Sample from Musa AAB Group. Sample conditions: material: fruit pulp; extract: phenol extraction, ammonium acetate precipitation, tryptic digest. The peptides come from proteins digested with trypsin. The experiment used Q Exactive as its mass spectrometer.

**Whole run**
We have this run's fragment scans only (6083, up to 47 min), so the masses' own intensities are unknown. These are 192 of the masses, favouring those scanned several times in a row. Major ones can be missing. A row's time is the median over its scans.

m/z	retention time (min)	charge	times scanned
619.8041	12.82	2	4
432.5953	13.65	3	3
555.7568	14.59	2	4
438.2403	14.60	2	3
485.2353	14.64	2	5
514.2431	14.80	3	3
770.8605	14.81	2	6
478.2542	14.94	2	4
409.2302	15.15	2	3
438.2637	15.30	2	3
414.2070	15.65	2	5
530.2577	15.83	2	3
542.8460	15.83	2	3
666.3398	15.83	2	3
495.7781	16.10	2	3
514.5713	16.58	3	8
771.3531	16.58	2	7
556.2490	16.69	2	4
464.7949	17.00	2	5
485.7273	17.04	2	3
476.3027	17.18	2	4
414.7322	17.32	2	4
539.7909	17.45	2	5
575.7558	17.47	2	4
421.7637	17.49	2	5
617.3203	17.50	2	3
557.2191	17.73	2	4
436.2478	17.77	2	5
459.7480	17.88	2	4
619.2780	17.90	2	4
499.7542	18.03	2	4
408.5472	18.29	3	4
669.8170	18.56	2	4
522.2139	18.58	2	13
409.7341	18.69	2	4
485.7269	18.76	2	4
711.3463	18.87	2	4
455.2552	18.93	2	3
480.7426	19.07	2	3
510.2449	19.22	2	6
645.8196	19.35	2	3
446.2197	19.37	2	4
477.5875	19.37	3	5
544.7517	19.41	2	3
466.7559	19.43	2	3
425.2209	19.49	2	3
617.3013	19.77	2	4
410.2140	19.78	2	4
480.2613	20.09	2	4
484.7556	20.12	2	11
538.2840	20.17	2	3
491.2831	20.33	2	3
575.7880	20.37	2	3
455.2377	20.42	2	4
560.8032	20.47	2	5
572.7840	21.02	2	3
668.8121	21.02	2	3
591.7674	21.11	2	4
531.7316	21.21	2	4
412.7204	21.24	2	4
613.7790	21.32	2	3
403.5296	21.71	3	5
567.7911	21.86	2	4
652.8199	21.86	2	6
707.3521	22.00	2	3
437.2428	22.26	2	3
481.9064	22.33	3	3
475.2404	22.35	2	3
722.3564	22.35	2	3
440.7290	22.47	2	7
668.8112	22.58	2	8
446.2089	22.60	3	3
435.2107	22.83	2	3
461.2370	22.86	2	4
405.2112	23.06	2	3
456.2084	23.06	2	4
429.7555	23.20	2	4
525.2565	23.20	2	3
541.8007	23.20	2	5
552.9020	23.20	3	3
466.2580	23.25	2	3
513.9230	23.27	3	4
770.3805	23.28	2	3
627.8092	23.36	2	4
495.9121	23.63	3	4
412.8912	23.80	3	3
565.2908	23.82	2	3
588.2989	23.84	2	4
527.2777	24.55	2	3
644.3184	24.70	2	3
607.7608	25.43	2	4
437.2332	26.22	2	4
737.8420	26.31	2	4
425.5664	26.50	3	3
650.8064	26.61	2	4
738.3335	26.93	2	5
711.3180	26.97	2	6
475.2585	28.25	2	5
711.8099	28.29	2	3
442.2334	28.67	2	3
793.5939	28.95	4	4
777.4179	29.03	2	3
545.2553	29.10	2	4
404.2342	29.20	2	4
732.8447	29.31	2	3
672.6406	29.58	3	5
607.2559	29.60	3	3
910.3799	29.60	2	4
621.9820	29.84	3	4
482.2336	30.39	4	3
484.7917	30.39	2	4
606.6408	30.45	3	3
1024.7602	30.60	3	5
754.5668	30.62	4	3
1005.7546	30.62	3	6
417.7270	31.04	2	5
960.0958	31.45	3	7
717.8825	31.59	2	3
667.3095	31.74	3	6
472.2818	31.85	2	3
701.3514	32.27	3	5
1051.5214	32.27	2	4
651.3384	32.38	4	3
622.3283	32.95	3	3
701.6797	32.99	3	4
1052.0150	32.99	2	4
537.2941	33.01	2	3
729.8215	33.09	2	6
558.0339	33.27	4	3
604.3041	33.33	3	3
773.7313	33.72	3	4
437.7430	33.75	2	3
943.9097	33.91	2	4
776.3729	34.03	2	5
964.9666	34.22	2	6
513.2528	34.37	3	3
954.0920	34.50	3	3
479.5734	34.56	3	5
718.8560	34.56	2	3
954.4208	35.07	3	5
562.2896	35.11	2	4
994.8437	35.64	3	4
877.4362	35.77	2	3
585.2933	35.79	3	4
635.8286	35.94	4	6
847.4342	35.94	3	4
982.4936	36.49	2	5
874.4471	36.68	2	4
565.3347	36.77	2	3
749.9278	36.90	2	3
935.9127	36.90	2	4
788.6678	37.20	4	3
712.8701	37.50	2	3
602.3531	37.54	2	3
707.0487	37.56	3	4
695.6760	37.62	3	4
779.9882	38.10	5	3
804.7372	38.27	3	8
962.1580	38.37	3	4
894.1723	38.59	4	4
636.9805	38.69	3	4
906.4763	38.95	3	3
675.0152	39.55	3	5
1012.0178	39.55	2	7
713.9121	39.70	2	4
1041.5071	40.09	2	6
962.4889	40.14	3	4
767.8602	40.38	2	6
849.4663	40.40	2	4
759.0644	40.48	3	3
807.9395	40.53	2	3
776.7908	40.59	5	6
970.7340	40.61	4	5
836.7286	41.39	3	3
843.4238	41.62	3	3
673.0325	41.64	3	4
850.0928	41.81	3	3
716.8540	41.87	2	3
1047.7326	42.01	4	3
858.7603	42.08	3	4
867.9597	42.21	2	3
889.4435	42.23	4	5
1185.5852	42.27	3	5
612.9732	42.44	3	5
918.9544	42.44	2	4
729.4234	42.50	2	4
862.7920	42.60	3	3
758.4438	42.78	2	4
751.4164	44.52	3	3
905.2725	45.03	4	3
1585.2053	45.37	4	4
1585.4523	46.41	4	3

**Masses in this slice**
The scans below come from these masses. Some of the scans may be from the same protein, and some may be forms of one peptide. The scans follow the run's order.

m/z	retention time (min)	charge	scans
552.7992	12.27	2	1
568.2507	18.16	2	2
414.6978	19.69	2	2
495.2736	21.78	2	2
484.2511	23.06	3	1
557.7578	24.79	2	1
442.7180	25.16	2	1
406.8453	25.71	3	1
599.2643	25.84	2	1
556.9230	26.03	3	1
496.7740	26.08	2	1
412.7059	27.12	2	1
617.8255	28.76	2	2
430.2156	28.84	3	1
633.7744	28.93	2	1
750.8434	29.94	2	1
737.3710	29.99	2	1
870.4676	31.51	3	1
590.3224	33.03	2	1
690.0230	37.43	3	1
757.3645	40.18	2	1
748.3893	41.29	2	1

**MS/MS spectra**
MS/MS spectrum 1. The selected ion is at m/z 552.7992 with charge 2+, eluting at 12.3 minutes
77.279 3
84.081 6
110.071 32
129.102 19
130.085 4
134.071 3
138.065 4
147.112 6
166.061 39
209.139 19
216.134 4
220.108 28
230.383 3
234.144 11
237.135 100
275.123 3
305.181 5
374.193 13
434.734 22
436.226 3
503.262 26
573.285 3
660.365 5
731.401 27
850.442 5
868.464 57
Peptide candidates:
1. VHHANIQASK (0.99)
What each peak is: y1 (147.112); y2 (234.144); y3 (305.181); y6 (660.365); y7 (731.401); y8 (868.464); y8 2+ (434.734); y9 2+ (503.262); b2 (237.135); b3 (374.193); b8 2+ (436.226); y1-H2O (129.102); y1-NH3 (130.085); y2-H2O (216.134); a2 (209.139); int. HH (275.123); Imm-K-NH3 (84.081); Imm-H (110.071)

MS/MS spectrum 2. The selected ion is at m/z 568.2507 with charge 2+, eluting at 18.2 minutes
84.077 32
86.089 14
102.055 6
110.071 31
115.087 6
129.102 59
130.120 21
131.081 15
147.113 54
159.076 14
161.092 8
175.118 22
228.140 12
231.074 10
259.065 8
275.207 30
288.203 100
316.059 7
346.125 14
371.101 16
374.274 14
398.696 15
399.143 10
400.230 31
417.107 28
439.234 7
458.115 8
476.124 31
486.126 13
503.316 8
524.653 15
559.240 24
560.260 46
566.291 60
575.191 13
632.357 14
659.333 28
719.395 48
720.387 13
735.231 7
Peptide candidates: no confident match

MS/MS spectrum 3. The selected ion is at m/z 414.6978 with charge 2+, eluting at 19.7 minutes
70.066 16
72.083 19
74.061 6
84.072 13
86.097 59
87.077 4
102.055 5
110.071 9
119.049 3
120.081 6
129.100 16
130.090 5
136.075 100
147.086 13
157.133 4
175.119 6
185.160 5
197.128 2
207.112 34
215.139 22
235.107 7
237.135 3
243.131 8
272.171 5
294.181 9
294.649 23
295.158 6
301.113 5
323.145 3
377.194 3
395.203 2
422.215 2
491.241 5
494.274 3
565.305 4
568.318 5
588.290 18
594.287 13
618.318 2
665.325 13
Peptide candidates:
1. YAGNEFK (0.85)
2. anything else (0.15)
What each peak is: y2 (294.181); y5 (594.287); y6 (665.325); b2 (235.107); a2 (207.112); int. GNE (301.113); Imm-E (102.055); Imm-F (120.081); Imm-Y (136.075)

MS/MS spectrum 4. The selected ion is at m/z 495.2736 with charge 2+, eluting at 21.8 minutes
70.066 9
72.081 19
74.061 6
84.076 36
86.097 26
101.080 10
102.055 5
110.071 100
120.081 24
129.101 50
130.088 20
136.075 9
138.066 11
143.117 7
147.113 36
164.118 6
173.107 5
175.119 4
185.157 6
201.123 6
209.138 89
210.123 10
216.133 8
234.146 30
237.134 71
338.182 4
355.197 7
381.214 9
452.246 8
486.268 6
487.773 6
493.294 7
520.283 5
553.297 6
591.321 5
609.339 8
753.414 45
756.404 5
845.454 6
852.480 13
Peptide candidates:
1. HVTVTAFSK (0.99)
What each peak is: y1 (147.113); y2 (234.146); y3 (381.214); y4 (452.246); y5 (553.297); y7 (753.414); y8 (852.480); b2 (237.134); b3 (338.182); b6 (609.339); b7 (756.404); y1-H2O (129.101); y1-NH3 (130.088); y2-H2O (216.133); b4-H2O 2+ (210.123); b5-H2O (520.283); b6-H2O (591.321); a2 (209.138); parent-H2O 2+ (486.268); int. VT (201.123); Imm-V (72.081); Imm-T (74.061); Imm-H (110.071); Imm-F (120.081)

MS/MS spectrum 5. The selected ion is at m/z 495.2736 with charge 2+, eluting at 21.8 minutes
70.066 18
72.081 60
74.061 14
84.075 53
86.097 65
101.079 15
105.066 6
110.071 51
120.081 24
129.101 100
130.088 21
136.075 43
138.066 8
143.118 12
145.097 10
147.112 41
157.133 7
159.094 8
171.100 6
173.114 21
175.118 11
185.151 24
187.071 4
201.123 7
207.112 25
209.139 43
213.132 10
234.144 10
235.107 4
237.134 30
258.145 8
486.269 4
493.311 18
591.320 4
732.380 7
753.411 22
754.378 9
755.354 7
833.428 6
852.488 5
The same precursor as scan 4 and at about the same time. Shared peaks include that scan's b2, y1, y2, y7 and y8.
Peptide candidates:
1. HVTVTAFSK (0.99)
What each peak is: y1 (147.112); y2 (234.144); y7 (753.411); y8 (852.488); b2 (237.134); y1-H2O (129.101); y1-NH3 (130.088); b6-H2O (591.320); a2 (209.139); parent-H2O 2+ (486.269); Imm-V (72.081); Imm-T (74.061); Imm-H (110.071); Imm-F (120.081)

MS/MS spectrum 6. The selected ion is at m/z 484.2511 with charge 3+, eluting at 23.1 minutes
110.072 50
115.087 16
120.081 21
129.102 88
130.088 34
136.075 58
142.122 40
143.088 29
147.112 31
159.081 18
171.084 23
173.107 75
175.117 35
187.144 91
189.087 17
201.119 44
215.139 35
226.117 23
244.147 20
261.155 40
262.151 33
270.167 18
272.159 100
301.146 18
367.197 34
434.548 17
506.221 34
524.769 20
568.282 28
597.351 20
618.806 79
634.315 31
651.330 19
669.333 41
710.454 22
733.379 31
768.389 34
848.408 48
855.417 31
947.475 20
Peptide candidates:
1. ITTSTVDVKDESR (0.99)
What each peak is: y1 (175.117); y2 (262.151); y4 (506.221); y5 (634.315); y6 (733.379); y6 2+ (367.197); y7 (848.408); y8 (947.475); y9 2+ (524.769); y10 2+ (568.282); y11 2+ (618.806); y12 2+ (669.333); b2 (215.139); a2 (187.144)

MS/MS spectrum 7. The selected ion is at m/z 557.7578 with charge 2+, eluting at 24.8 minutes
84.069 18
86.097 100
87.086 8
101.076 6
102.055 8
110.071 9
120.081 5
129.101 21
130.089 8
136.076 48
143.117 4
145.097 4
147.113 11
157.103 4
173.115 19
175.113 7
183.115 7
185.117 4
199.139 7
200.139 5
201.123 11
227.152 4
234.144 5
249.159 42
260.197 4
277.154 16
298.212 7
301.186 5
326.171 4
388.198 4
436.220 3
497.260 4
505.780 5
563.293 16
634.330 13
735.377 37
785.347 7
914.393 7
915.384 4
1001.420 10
Peptide candidates:
1. ISEGYEMASK (0.99)
What each peak is: y1 (147.113); y2 (234.144); y4 (436.220); y7 (785.347); y8 (914.393); y9 (1001.420); b2 (201.123); y1-H2O (129.101); Imm-L/I (86.097); Imm-E (102.055); Imm-Y (136.076)

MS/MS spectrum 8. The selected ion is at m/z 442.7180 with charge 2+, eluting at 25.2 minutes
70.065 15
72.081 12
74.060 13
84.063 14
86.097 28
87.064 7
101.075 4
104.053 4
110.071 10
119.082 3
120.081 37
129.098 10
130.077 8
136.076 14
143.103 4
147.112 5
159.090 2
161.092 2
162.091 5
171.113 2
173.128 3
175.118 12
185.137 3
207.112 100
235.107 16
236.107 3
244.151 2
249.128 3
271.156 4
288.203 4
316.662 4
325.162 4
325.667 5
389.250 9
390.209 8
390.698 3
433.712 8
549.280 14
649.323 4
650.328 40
Peptide candidates:
1. SFTC[+57.0215]TLR (0.99)
What each peak is: y1 (175.118); y2 (288.203); y3 (389.250); y4 (549.280); y5 (650.328); y5 2+ (325.667); b2 (235.107); y5-H2O 2+ (316.662); a2 (207.112); parent-H2O 2+ (433.712); Imm-T (74.060); Imm-L/I (86.097); Imm-F (120.081)

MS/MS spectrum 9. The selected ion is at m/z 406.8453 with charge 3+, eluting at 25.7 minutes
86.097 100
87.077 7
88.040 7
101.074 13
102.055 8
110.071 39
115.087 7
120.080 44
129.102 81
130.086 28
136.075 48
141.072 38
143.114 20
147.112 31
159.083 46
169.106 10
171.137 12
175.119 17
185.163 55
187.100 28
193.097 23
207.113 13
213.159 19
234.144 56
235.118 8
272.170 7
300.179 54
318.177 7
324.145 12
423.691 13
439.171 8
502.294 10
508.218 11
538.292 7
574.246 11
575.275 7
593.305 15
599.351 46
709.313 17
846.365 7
Peptide candidates:
1. ADWHSC[+57.0215]LDSK (0.99)
What each peak is: y1 (147.112); y2 (234.144); y6 (709.313); y7 (846.365); y7 2+ (423.691); y9 2+ (574.246); y1-H2O (129.102); y1-NH3 (130.086); y8-NH3 2+ (508.218); int. DWH (439.171); Imm-L/I (86.097); Imm-D (88.040); Imm-H (110.071)

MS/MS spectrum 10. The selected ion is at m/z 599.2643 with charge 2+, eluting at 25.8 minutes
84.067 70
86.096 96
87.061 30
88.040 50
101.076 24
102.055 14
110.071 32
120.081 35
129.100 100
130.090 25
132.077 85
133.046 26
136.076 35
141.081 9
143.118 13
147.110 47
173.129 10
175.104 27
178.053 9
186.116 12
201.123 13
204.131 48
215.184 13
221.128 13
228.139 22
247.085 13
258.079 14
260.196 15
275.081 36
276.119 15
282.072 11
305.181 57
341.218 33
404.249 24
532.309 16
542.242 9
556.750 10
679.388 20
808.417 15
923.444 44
Peptide candidates:
1. NC[+57.0215]DEFQVTGK (0.99)
What each peak is: y2 (204.131); y3 (305.181); y4 (404.249); y5 (532.309); y7 (808.417); y8 (923.444); y9 2+ (542.242); b2 (275.081); a2 (247.085); Imm-D (88.040); Imm-E (102.055); Imm-F (120.081)

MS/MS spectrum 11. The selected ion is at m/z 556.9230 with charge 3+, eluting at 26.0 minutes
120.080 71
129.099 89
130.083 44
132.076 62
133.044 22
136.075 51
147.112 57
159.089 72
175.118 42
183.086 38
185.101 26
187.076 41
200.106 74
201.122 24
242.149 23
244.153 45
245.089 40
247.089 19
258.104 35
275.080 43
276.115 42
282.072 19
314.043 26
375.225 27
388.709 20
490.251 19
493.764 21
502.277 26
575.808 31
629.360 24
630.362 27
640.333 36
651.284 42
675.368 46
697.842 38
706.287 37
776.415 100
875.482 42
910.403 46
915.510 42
Compared with scan 10, the neutral mass is about 471.23 Da heavier. Shared peaks include scan 10's b2. Moved by the same mass: scan 10's y2 to 675.368 (y6 here), y3 to 776.415 (y7 here), y4 to 875.482 (y8 here).
Peptide candidates:
1. NC[+57.0215]DEFQVTGKDVEK (0.99)
What each peak is: y1 (147.112); y3 (375.225); y4 (490.251); y6 (675.368); y7 (776.415); y7 2+ (388.709); y8 (875.482); y9 2+ (502.277); y10 2+ (575.808); y11 2+ (640.333); y12 2+ (697.842); b2 (275.080); y9-NH3 2+ (493.764); a2 (247.089); Imm-F (120.080); Imm-C(cam) (133.044)

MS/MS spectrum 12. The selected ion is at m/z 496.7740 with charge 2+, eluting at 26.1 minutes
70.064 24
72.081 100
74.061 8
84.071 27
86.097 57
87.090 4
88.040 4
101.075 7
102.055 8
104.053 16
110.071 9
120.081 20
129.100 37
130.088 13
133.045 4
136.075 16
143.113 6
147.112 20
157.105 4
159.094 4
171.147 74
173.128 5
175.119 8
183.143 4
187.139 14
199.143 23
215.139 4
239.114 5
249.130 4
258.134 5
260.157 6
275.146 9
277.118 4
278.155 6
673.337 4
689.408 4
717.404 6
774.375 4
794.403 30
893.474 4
Peptide candidates:
1. VVGSEFVQK (0.30)
2. anything else (0.70)
What each peak is: y1 (147.112); y7 (794.403); y8 (893.474); b2 (199.143); y1-NH3 (130.088); a2 (171.147); int. EF (277.118); Imm-V (72.081); Imm-E (102.055); Imm-F (120.081)

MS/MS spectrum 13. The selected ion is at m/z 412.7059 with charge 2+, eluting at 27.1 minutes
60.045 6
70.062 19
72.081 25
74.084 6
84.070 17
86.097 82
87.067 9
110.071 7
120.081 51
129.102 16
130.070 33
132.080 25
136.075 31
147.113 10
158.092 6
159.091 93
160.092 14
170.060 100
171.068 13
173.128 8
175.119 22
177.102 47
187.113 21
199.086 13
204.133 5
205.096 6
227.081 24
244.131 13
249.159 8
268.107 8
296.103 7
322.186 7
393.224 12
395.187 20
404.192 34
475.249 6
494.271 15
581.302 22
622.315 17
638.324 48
Peptide candidates:
1. WGSTAFR (0.99)
What each peak is: y1 (175.119); y2 (322.186); y3 (393.224); y4 (494.271); y5 (581.302); y6 (638.324); y1-NH3 (158.092); parent-NH3 2+ (404.192); Imm-S (60.045); Imm-F (120.081); Imm-W (159.091)

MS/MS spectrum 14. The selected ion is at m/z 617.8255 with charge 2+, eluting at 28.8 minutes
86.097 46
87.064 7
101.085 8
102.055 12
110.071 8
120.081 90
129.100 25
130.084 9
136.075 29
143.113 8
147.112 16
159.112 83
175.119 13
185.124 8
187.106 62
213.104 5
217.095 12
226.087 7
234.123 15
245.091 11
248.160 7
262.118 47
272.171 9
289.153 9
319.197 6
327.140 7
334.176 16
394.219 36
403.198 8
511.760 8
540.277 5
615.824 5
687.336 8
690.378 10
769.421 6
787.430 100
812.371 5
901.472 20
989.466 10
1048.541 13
Peptide candidates:
1. SVFNPGSNLATK (0.99)
What each peak is: y1 (147.112); y2 (248.160); y3 (319.197); y7 (690.378); y8 (787.430); y8 2+ (394.219); y9 (901.472); y10 (1048.541); b2 (187.106); b3 (334.176); y1-H2O (129.100); y1-NH3 (130.084); y8-H2O (769.421); a2 (159.112); int. FN-CO (234.123); int. FN (262.118); int. PGSNLA (540.277); Imm-L/I (86.097); Imm-F (120.081)

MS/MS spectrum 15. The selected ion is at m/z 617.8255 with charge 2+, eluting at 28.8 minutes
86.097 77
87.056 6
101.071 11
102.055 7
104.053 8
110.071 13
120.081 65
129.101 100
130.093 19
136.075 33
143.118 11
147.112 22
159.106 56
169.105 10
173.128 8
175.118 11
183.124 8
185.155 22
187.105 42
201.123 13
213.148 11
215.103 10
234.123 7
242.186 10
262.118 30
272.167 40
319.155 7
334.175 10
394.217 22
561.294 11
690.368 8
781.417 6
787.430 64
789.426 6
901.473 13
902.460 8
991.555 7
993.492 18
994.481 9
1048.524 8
The same precursor as scan 14 and at about the same time. Shared peaks include that scan's b2, b3, y1, y7, y8, y8 2+, y9 and y10.
Peptide candidates:
1. SVFNPGSNLATK (0.90)
What each peak is: y1 (147.112); y7 (690.368); y8 (787.430); y8 2+ (394.217); y9 (901.473); y10 (1048.524); b2 (187.105); b3 (334.175); y1-H2O (129.101); Imm-L/I (86.097); Imm-N (87.056); Imm-F (120.081)

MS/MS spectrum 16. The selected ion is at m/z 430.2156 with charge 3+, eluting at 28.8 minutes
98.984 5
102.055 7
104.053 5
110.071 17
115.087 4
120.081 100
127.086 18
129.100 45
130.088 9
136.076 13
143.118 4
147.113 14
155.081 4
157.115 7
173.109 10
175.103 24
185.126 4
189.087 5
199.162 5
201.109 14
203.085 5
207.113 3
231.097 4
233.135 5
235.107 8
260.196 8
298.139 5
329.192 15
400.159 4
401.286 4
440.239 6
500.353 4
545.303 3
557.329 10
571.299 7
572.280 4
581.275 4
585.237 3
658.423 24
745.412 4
Peptide candidates:
1. FDFHGQPAELK (0.90)
What each peak is: y1 (147.113); y2 (260.196); y5 (557.329); y8 2+ (440.239); y1-NH3 (130.088); a2 (235.107); int. PAE (298.139); int. DFH (400.159); Imm-E (102.055); Imm-H (110.071); Imm-F (120.081)

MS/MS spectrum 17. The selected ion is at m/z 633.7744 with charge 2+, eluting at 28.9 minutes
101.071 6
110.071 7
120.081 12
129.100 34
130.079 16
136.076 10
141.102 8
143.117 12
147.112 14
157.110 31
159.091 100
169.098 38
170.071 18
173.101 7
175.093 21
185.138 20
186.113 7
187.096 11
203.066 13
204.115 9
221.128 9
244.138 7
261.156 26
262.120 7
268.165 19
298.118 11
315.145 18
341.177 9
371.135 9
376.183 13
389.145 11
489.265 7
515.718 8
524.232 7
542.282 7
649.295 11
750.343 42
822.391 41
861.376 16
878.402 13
Peptide candidates:
1. SDWQTC[+57.0215]LDNK (0.99)
What each peak is: y1 (147.112); y2 (261.156); y3 (376.183); y4 (489.265); y5 (649.295); y6 (750.343); y7 (878.402); b2 (203.066); b3 (389.145); y1-H2O (129.100); y7-NH3 (861.376); y8-NH3 2+ (524.232); b3-H2O (371.135); int. WQ (315.145); Imm-Q (101.071); Imm-W (159.091)

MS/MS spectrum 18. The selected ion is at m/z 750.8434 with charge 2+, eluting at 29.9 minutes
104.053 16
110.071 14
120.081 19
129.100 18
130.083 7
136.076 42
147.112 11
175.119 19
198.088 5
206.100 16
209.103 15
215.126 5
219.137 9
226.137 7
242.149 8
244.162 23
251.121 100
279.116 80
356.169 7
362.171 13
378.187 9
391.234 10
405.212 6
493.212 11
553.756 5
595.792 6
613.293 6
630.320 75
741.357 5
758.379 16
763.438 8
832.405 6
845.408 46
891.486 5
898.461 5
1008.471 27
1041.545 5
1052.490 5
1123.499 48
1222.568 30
Peptide candidates:
1. MFVDYSQPQTER (0.99)
What each peak is: y1 (175.119); y3 (405.212); y5 (630.320); y6 (758.379); y7 (845.408); y8 (1008.471); y9 (1123.499); y10 (1222.568); b2 (279.116); b3 (378.187); b4 (493.212); y5-NH3 (613.293); y6-NH3 (741.357); a2 (251.121); int. FVD (362.171); Imm-M (104.053); Imm-F (120.081); Imm-Y (136.076)

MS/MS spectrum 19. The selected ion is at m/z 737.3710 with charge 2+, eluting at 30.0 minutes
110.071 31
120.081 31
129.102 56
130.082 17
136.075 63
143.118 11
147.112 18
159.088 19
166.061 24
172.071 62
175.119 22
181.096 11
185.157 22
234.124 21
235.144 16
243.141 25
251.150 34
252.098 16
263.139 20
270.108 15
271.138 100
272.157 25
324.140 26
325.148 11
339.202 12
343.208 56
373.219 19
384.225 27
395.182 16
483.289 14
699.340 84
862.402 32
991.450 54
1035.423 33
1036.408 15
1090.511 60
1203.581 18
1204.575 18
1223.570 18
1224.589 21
Peptide candidates:
1. GNVIVEYPGSDPAR (0.99)
What each peak is: y1 (175.119); y3 (343.208); y7 (699.340); y8 (862.402); y9 (991.450); y10 (1090.511); y11 (1203.581); b2 (172.071); b3 (271.138); b4 (384.225); b5 (483.289); a3 (243.141); Imm-Y (136.075); y11 13C (1204.575)

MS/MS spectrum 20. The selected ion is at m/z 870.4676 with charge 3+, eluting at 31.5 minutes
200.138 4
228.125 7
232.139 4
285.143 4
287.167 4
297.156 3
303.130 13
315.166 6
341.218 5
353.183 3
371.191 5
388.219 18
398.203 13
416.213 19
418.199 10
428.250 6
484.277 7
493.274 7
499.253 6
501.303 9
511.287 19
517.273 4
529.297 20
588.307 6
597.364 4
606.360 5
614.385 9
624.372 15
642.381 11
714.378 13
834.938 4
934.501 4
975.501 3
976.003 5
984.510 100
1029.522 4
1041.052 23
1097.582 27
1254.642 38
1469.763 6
Peptide candidates:
1. TSGGILLPTTAQSKPQGGEVVAVGEGR (0.90)
What each peak is: y2 (232.139); y4 (418.199); y5 (517.273); y6 (588.307); y11 (1029.522); y13 (1254.642); y15 (1469.763); y17 2+ (834.938); y20 2+ (984.510); y21 2+ (1041.052); y22 2+ (1097.582); b4 (303.130); b5 (416.213); b6 (529.297); b7 (642.381); y5-H2O (499.253); y20-H2O 2+ (975.501); y20-NH3 2+ (976.003); b5-H2O (398.203); b6-H2O (511.287); b7-H2O (624.372); a5 (388.219); a6 (501.303); a7 (614.385); int. SGGI (315.166); int. GGIL (341.218); int. PTTA (371.191)

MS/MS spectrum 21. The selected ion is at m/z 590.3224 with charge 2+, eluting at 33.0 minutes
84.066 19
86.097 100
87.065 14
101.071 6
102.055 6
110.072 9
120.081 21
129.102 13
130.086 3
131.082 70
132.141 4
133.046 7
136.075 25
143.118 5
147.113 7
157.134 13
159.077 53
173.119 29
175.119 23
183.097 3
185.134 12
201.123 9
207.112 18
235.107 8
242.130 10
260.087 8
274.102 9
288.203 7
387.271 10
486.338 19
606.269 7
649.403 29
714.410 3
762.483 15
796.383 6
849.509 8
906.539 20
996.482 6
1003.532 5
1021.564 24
Peptide candidates:
1. SADGSLYVVLR (0.99)
What each peak is: y1 (175.119); y2 (288.203); y3 (387.271); y4 (486.338); y5 (649.403); y6 (762.483); y7 (849.509); y8 (906.539); y9 (1021.564); b2 (159.077); b3 (274.102); a2 (131.082); int. SL (201.123); int. DGS (260.087); Imm-L/I (86.097); Imm-Y (136.075)

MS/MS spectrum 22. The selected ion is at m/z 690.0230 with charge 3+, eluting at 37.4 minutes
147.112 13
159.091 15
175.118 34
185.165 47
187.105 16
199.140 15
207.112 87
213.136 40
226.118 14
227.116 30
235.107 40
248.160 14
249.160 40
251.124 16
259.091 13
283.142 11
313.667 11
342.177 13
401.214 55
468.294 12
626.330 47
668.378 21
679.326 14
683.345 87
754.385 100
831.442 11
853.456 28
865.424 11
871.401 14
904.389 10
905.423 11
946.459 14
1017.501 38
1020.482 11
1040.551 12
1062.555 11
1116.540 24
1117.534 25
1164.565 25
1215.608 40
Peptide candidates:
1. VLLDKMWDDVVAGPQPER (0.90)
What each peak is: y1 (175.118); y3 (401.214); y5 (626.330); y5 2+ (313.667); y6 (683.345); y6 2+ (342.177); y7 (754.385); y8 (853.456); b9 (1116.540); b10 (1215.608); y11-H2O (1164.565); a2 (185.165); int. PQ (226.118); int. GPQ (283.142); Imm-W (159.091); b9 13C (1117.534)

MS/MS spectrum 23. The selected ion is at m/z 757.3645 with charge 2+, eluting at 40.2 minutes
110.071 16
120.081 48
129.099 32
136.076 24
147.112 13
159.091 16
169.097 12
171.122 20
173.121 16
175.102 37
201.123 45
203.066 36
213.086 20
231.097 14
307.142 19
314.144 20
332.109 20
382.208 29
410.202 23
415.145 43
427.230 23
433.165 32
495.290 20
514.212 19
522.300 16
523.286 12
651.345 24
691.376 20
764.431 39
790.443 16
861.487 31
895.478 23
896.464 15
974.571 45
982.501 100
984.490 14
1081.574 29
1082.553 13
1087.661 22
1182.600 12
Peptide candidates:
1. SDETVSMIEAYLR (0.99)
What each peak is: y4 (522.300); y5 (651.345); y6 (764.431); y7 (895.478); y8 (982.501); y9 (1081.574); y10 (1182.600); b2 (203.066); b3 (332.109); b4 (433.165); b4-H2O (415.145); b5-H2O (514.212); int. TV (201.123); int. ET-H2O (213.086); int. ET (231.097); Imm-Y (136.076)

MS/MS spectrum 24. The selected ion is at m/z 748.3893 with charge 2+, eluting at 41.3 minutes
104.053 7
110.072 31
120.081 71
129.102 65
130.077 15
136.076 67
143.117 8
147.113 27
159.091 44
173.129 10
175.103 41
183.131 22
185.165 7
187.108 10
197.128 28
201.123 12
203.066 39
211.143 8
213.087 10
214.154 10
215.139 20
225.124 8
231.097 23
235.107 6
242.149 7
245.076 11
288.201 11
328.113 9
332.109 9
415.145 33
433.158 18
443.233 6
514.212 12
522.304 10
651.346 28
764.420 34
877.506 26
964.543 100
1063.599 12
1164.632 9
Peptide candidates:
1. SDETVSLIEAYLR (0.99)
What each peak is: y2 (288.201); y4 (522.304); y5 (651.346); y6 (764.420); y7 (877.506); y8 (964.543); y9 (1063.599); b2 (203.066); b3 (332.109); b4 (433.158); b4-H2O (415.145); b5-H2O (514.212); int. TV-CO (173.129); int. VS (187.108); int. TV (201.123); int. ET-H2O (213.087); int. ET (231.097); int. AY (235.107); int. DE (245.076); Imm-Y (136.076)

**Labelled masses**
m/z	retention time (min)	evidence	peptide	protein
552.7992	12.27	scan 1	VHHANIQASK	T-complex protein 1 subunit gamma (A0A804JKG5)
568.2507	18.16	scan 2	no label	-
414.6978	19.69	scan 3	YAGNEFK	20 kDa chaperonin, chloroplastic (A0A804J116)
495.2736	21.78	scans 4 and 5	HVTVTAFSK	Pyruvate dehydrogenase E1 component subunit beta (A0A8D7A303)
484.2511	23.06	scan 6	ITTSTVDVKDESR	(wild Malaysian banana) hypothetical protein (A0A804JTJ4)
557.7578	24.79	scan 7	ISEGYEMASK	T-complex protein 1 subunit epsilon (A0A8D7AA13)
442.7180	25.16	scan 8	SFTC[+57.0215]TLR	aconitate hydratase (A0A804KQL2)
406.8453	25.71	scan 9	ADWHSC[+57.0215]LDSK	aconitate hydratase (A0A804KQL2)
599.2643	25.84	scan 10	NC[+57.0215]DEFQVTGK	a variant or close relative of aconitate hydratase (A0A804KQL2)
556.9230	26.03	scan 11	NC[+57.0215]DEFQVTGKDVEK	a variant or close relative of aconitate hydratase (A0A804KQL2)
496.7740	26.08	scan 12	VVGSEFVQK (only a guess)	26S proteasome regulatory subunit 6B homolog (A0A804JBB1), if the peptide is right
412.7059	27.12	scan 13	WGSTAFR	aconitate hydratase (A0A804KQL2)
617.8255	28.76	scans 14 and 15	SVFNPGSNLATK	(wild Malaysian banana) hypothetical protein (A0A8D7A8I1)
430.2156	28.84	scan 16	FDFHGQPAELK	aconitate hydratase (A0A804KQL2)
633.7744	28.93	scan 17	SDWQTC[+57.0215]LDNK	a variant or close relative of aconitate hydratase (A0A804KQL2)
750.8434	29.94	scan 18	MFVDYSQPQTER	a variant or close relative of aconitate hydratase (A0A804KQL2)
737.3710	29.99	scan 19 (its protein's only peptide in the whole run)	GNVIVEYPGSDPAR	Acetylornithine deacetylase (A0A8D7B9L9) (rests on one peptide)
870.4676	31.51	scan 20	TSGGILLPTTAQSKPQGGEVVAVGEGR	a variant or close relative of 20 kDa chaperonin, chloroplastic (A0A804J116)
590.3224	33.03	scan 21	SADGSLYVVLR	20 kDa chaperonin, chloroplastic (A0A804J116)
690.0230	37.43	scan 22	VLLDKMWDDVVAGPQPER	(wild Malaysian banana) hypothetical protein (A0A8D7A8I1)
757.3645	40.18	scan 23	SDETVSMIEAYLR	aconitate hydratase (A0A804KQL2)
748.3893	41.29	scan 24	SDETVSLIEAYLR	a variant or close relative of aconitate hydratase (A0A804KQL2)

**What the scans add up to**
- Scans 3, 20 and 21: 3 peptides of 20 kDa chaperonin, chloroplastic (GSMUA_257250.1, A0A804J116, Musa acuminata) or of its close relatives.
- Scans 8, 9, 10, 11, 13, 16, 17, 18, 23 and 24: 10 peptides of aconitate hydratase (GSMUA_249530.1, A0A804KQL2, Musa acuminata) or of its close relatives.
- Scans 14, 15 and 22: 2 peptides of (wild Malaysian banana) hypothetical protein (GSMUA_145820.1, A0A8D7A8I1, Musa acuminata). These scans cover residues 24-41 and 97-108 of its 131 residues.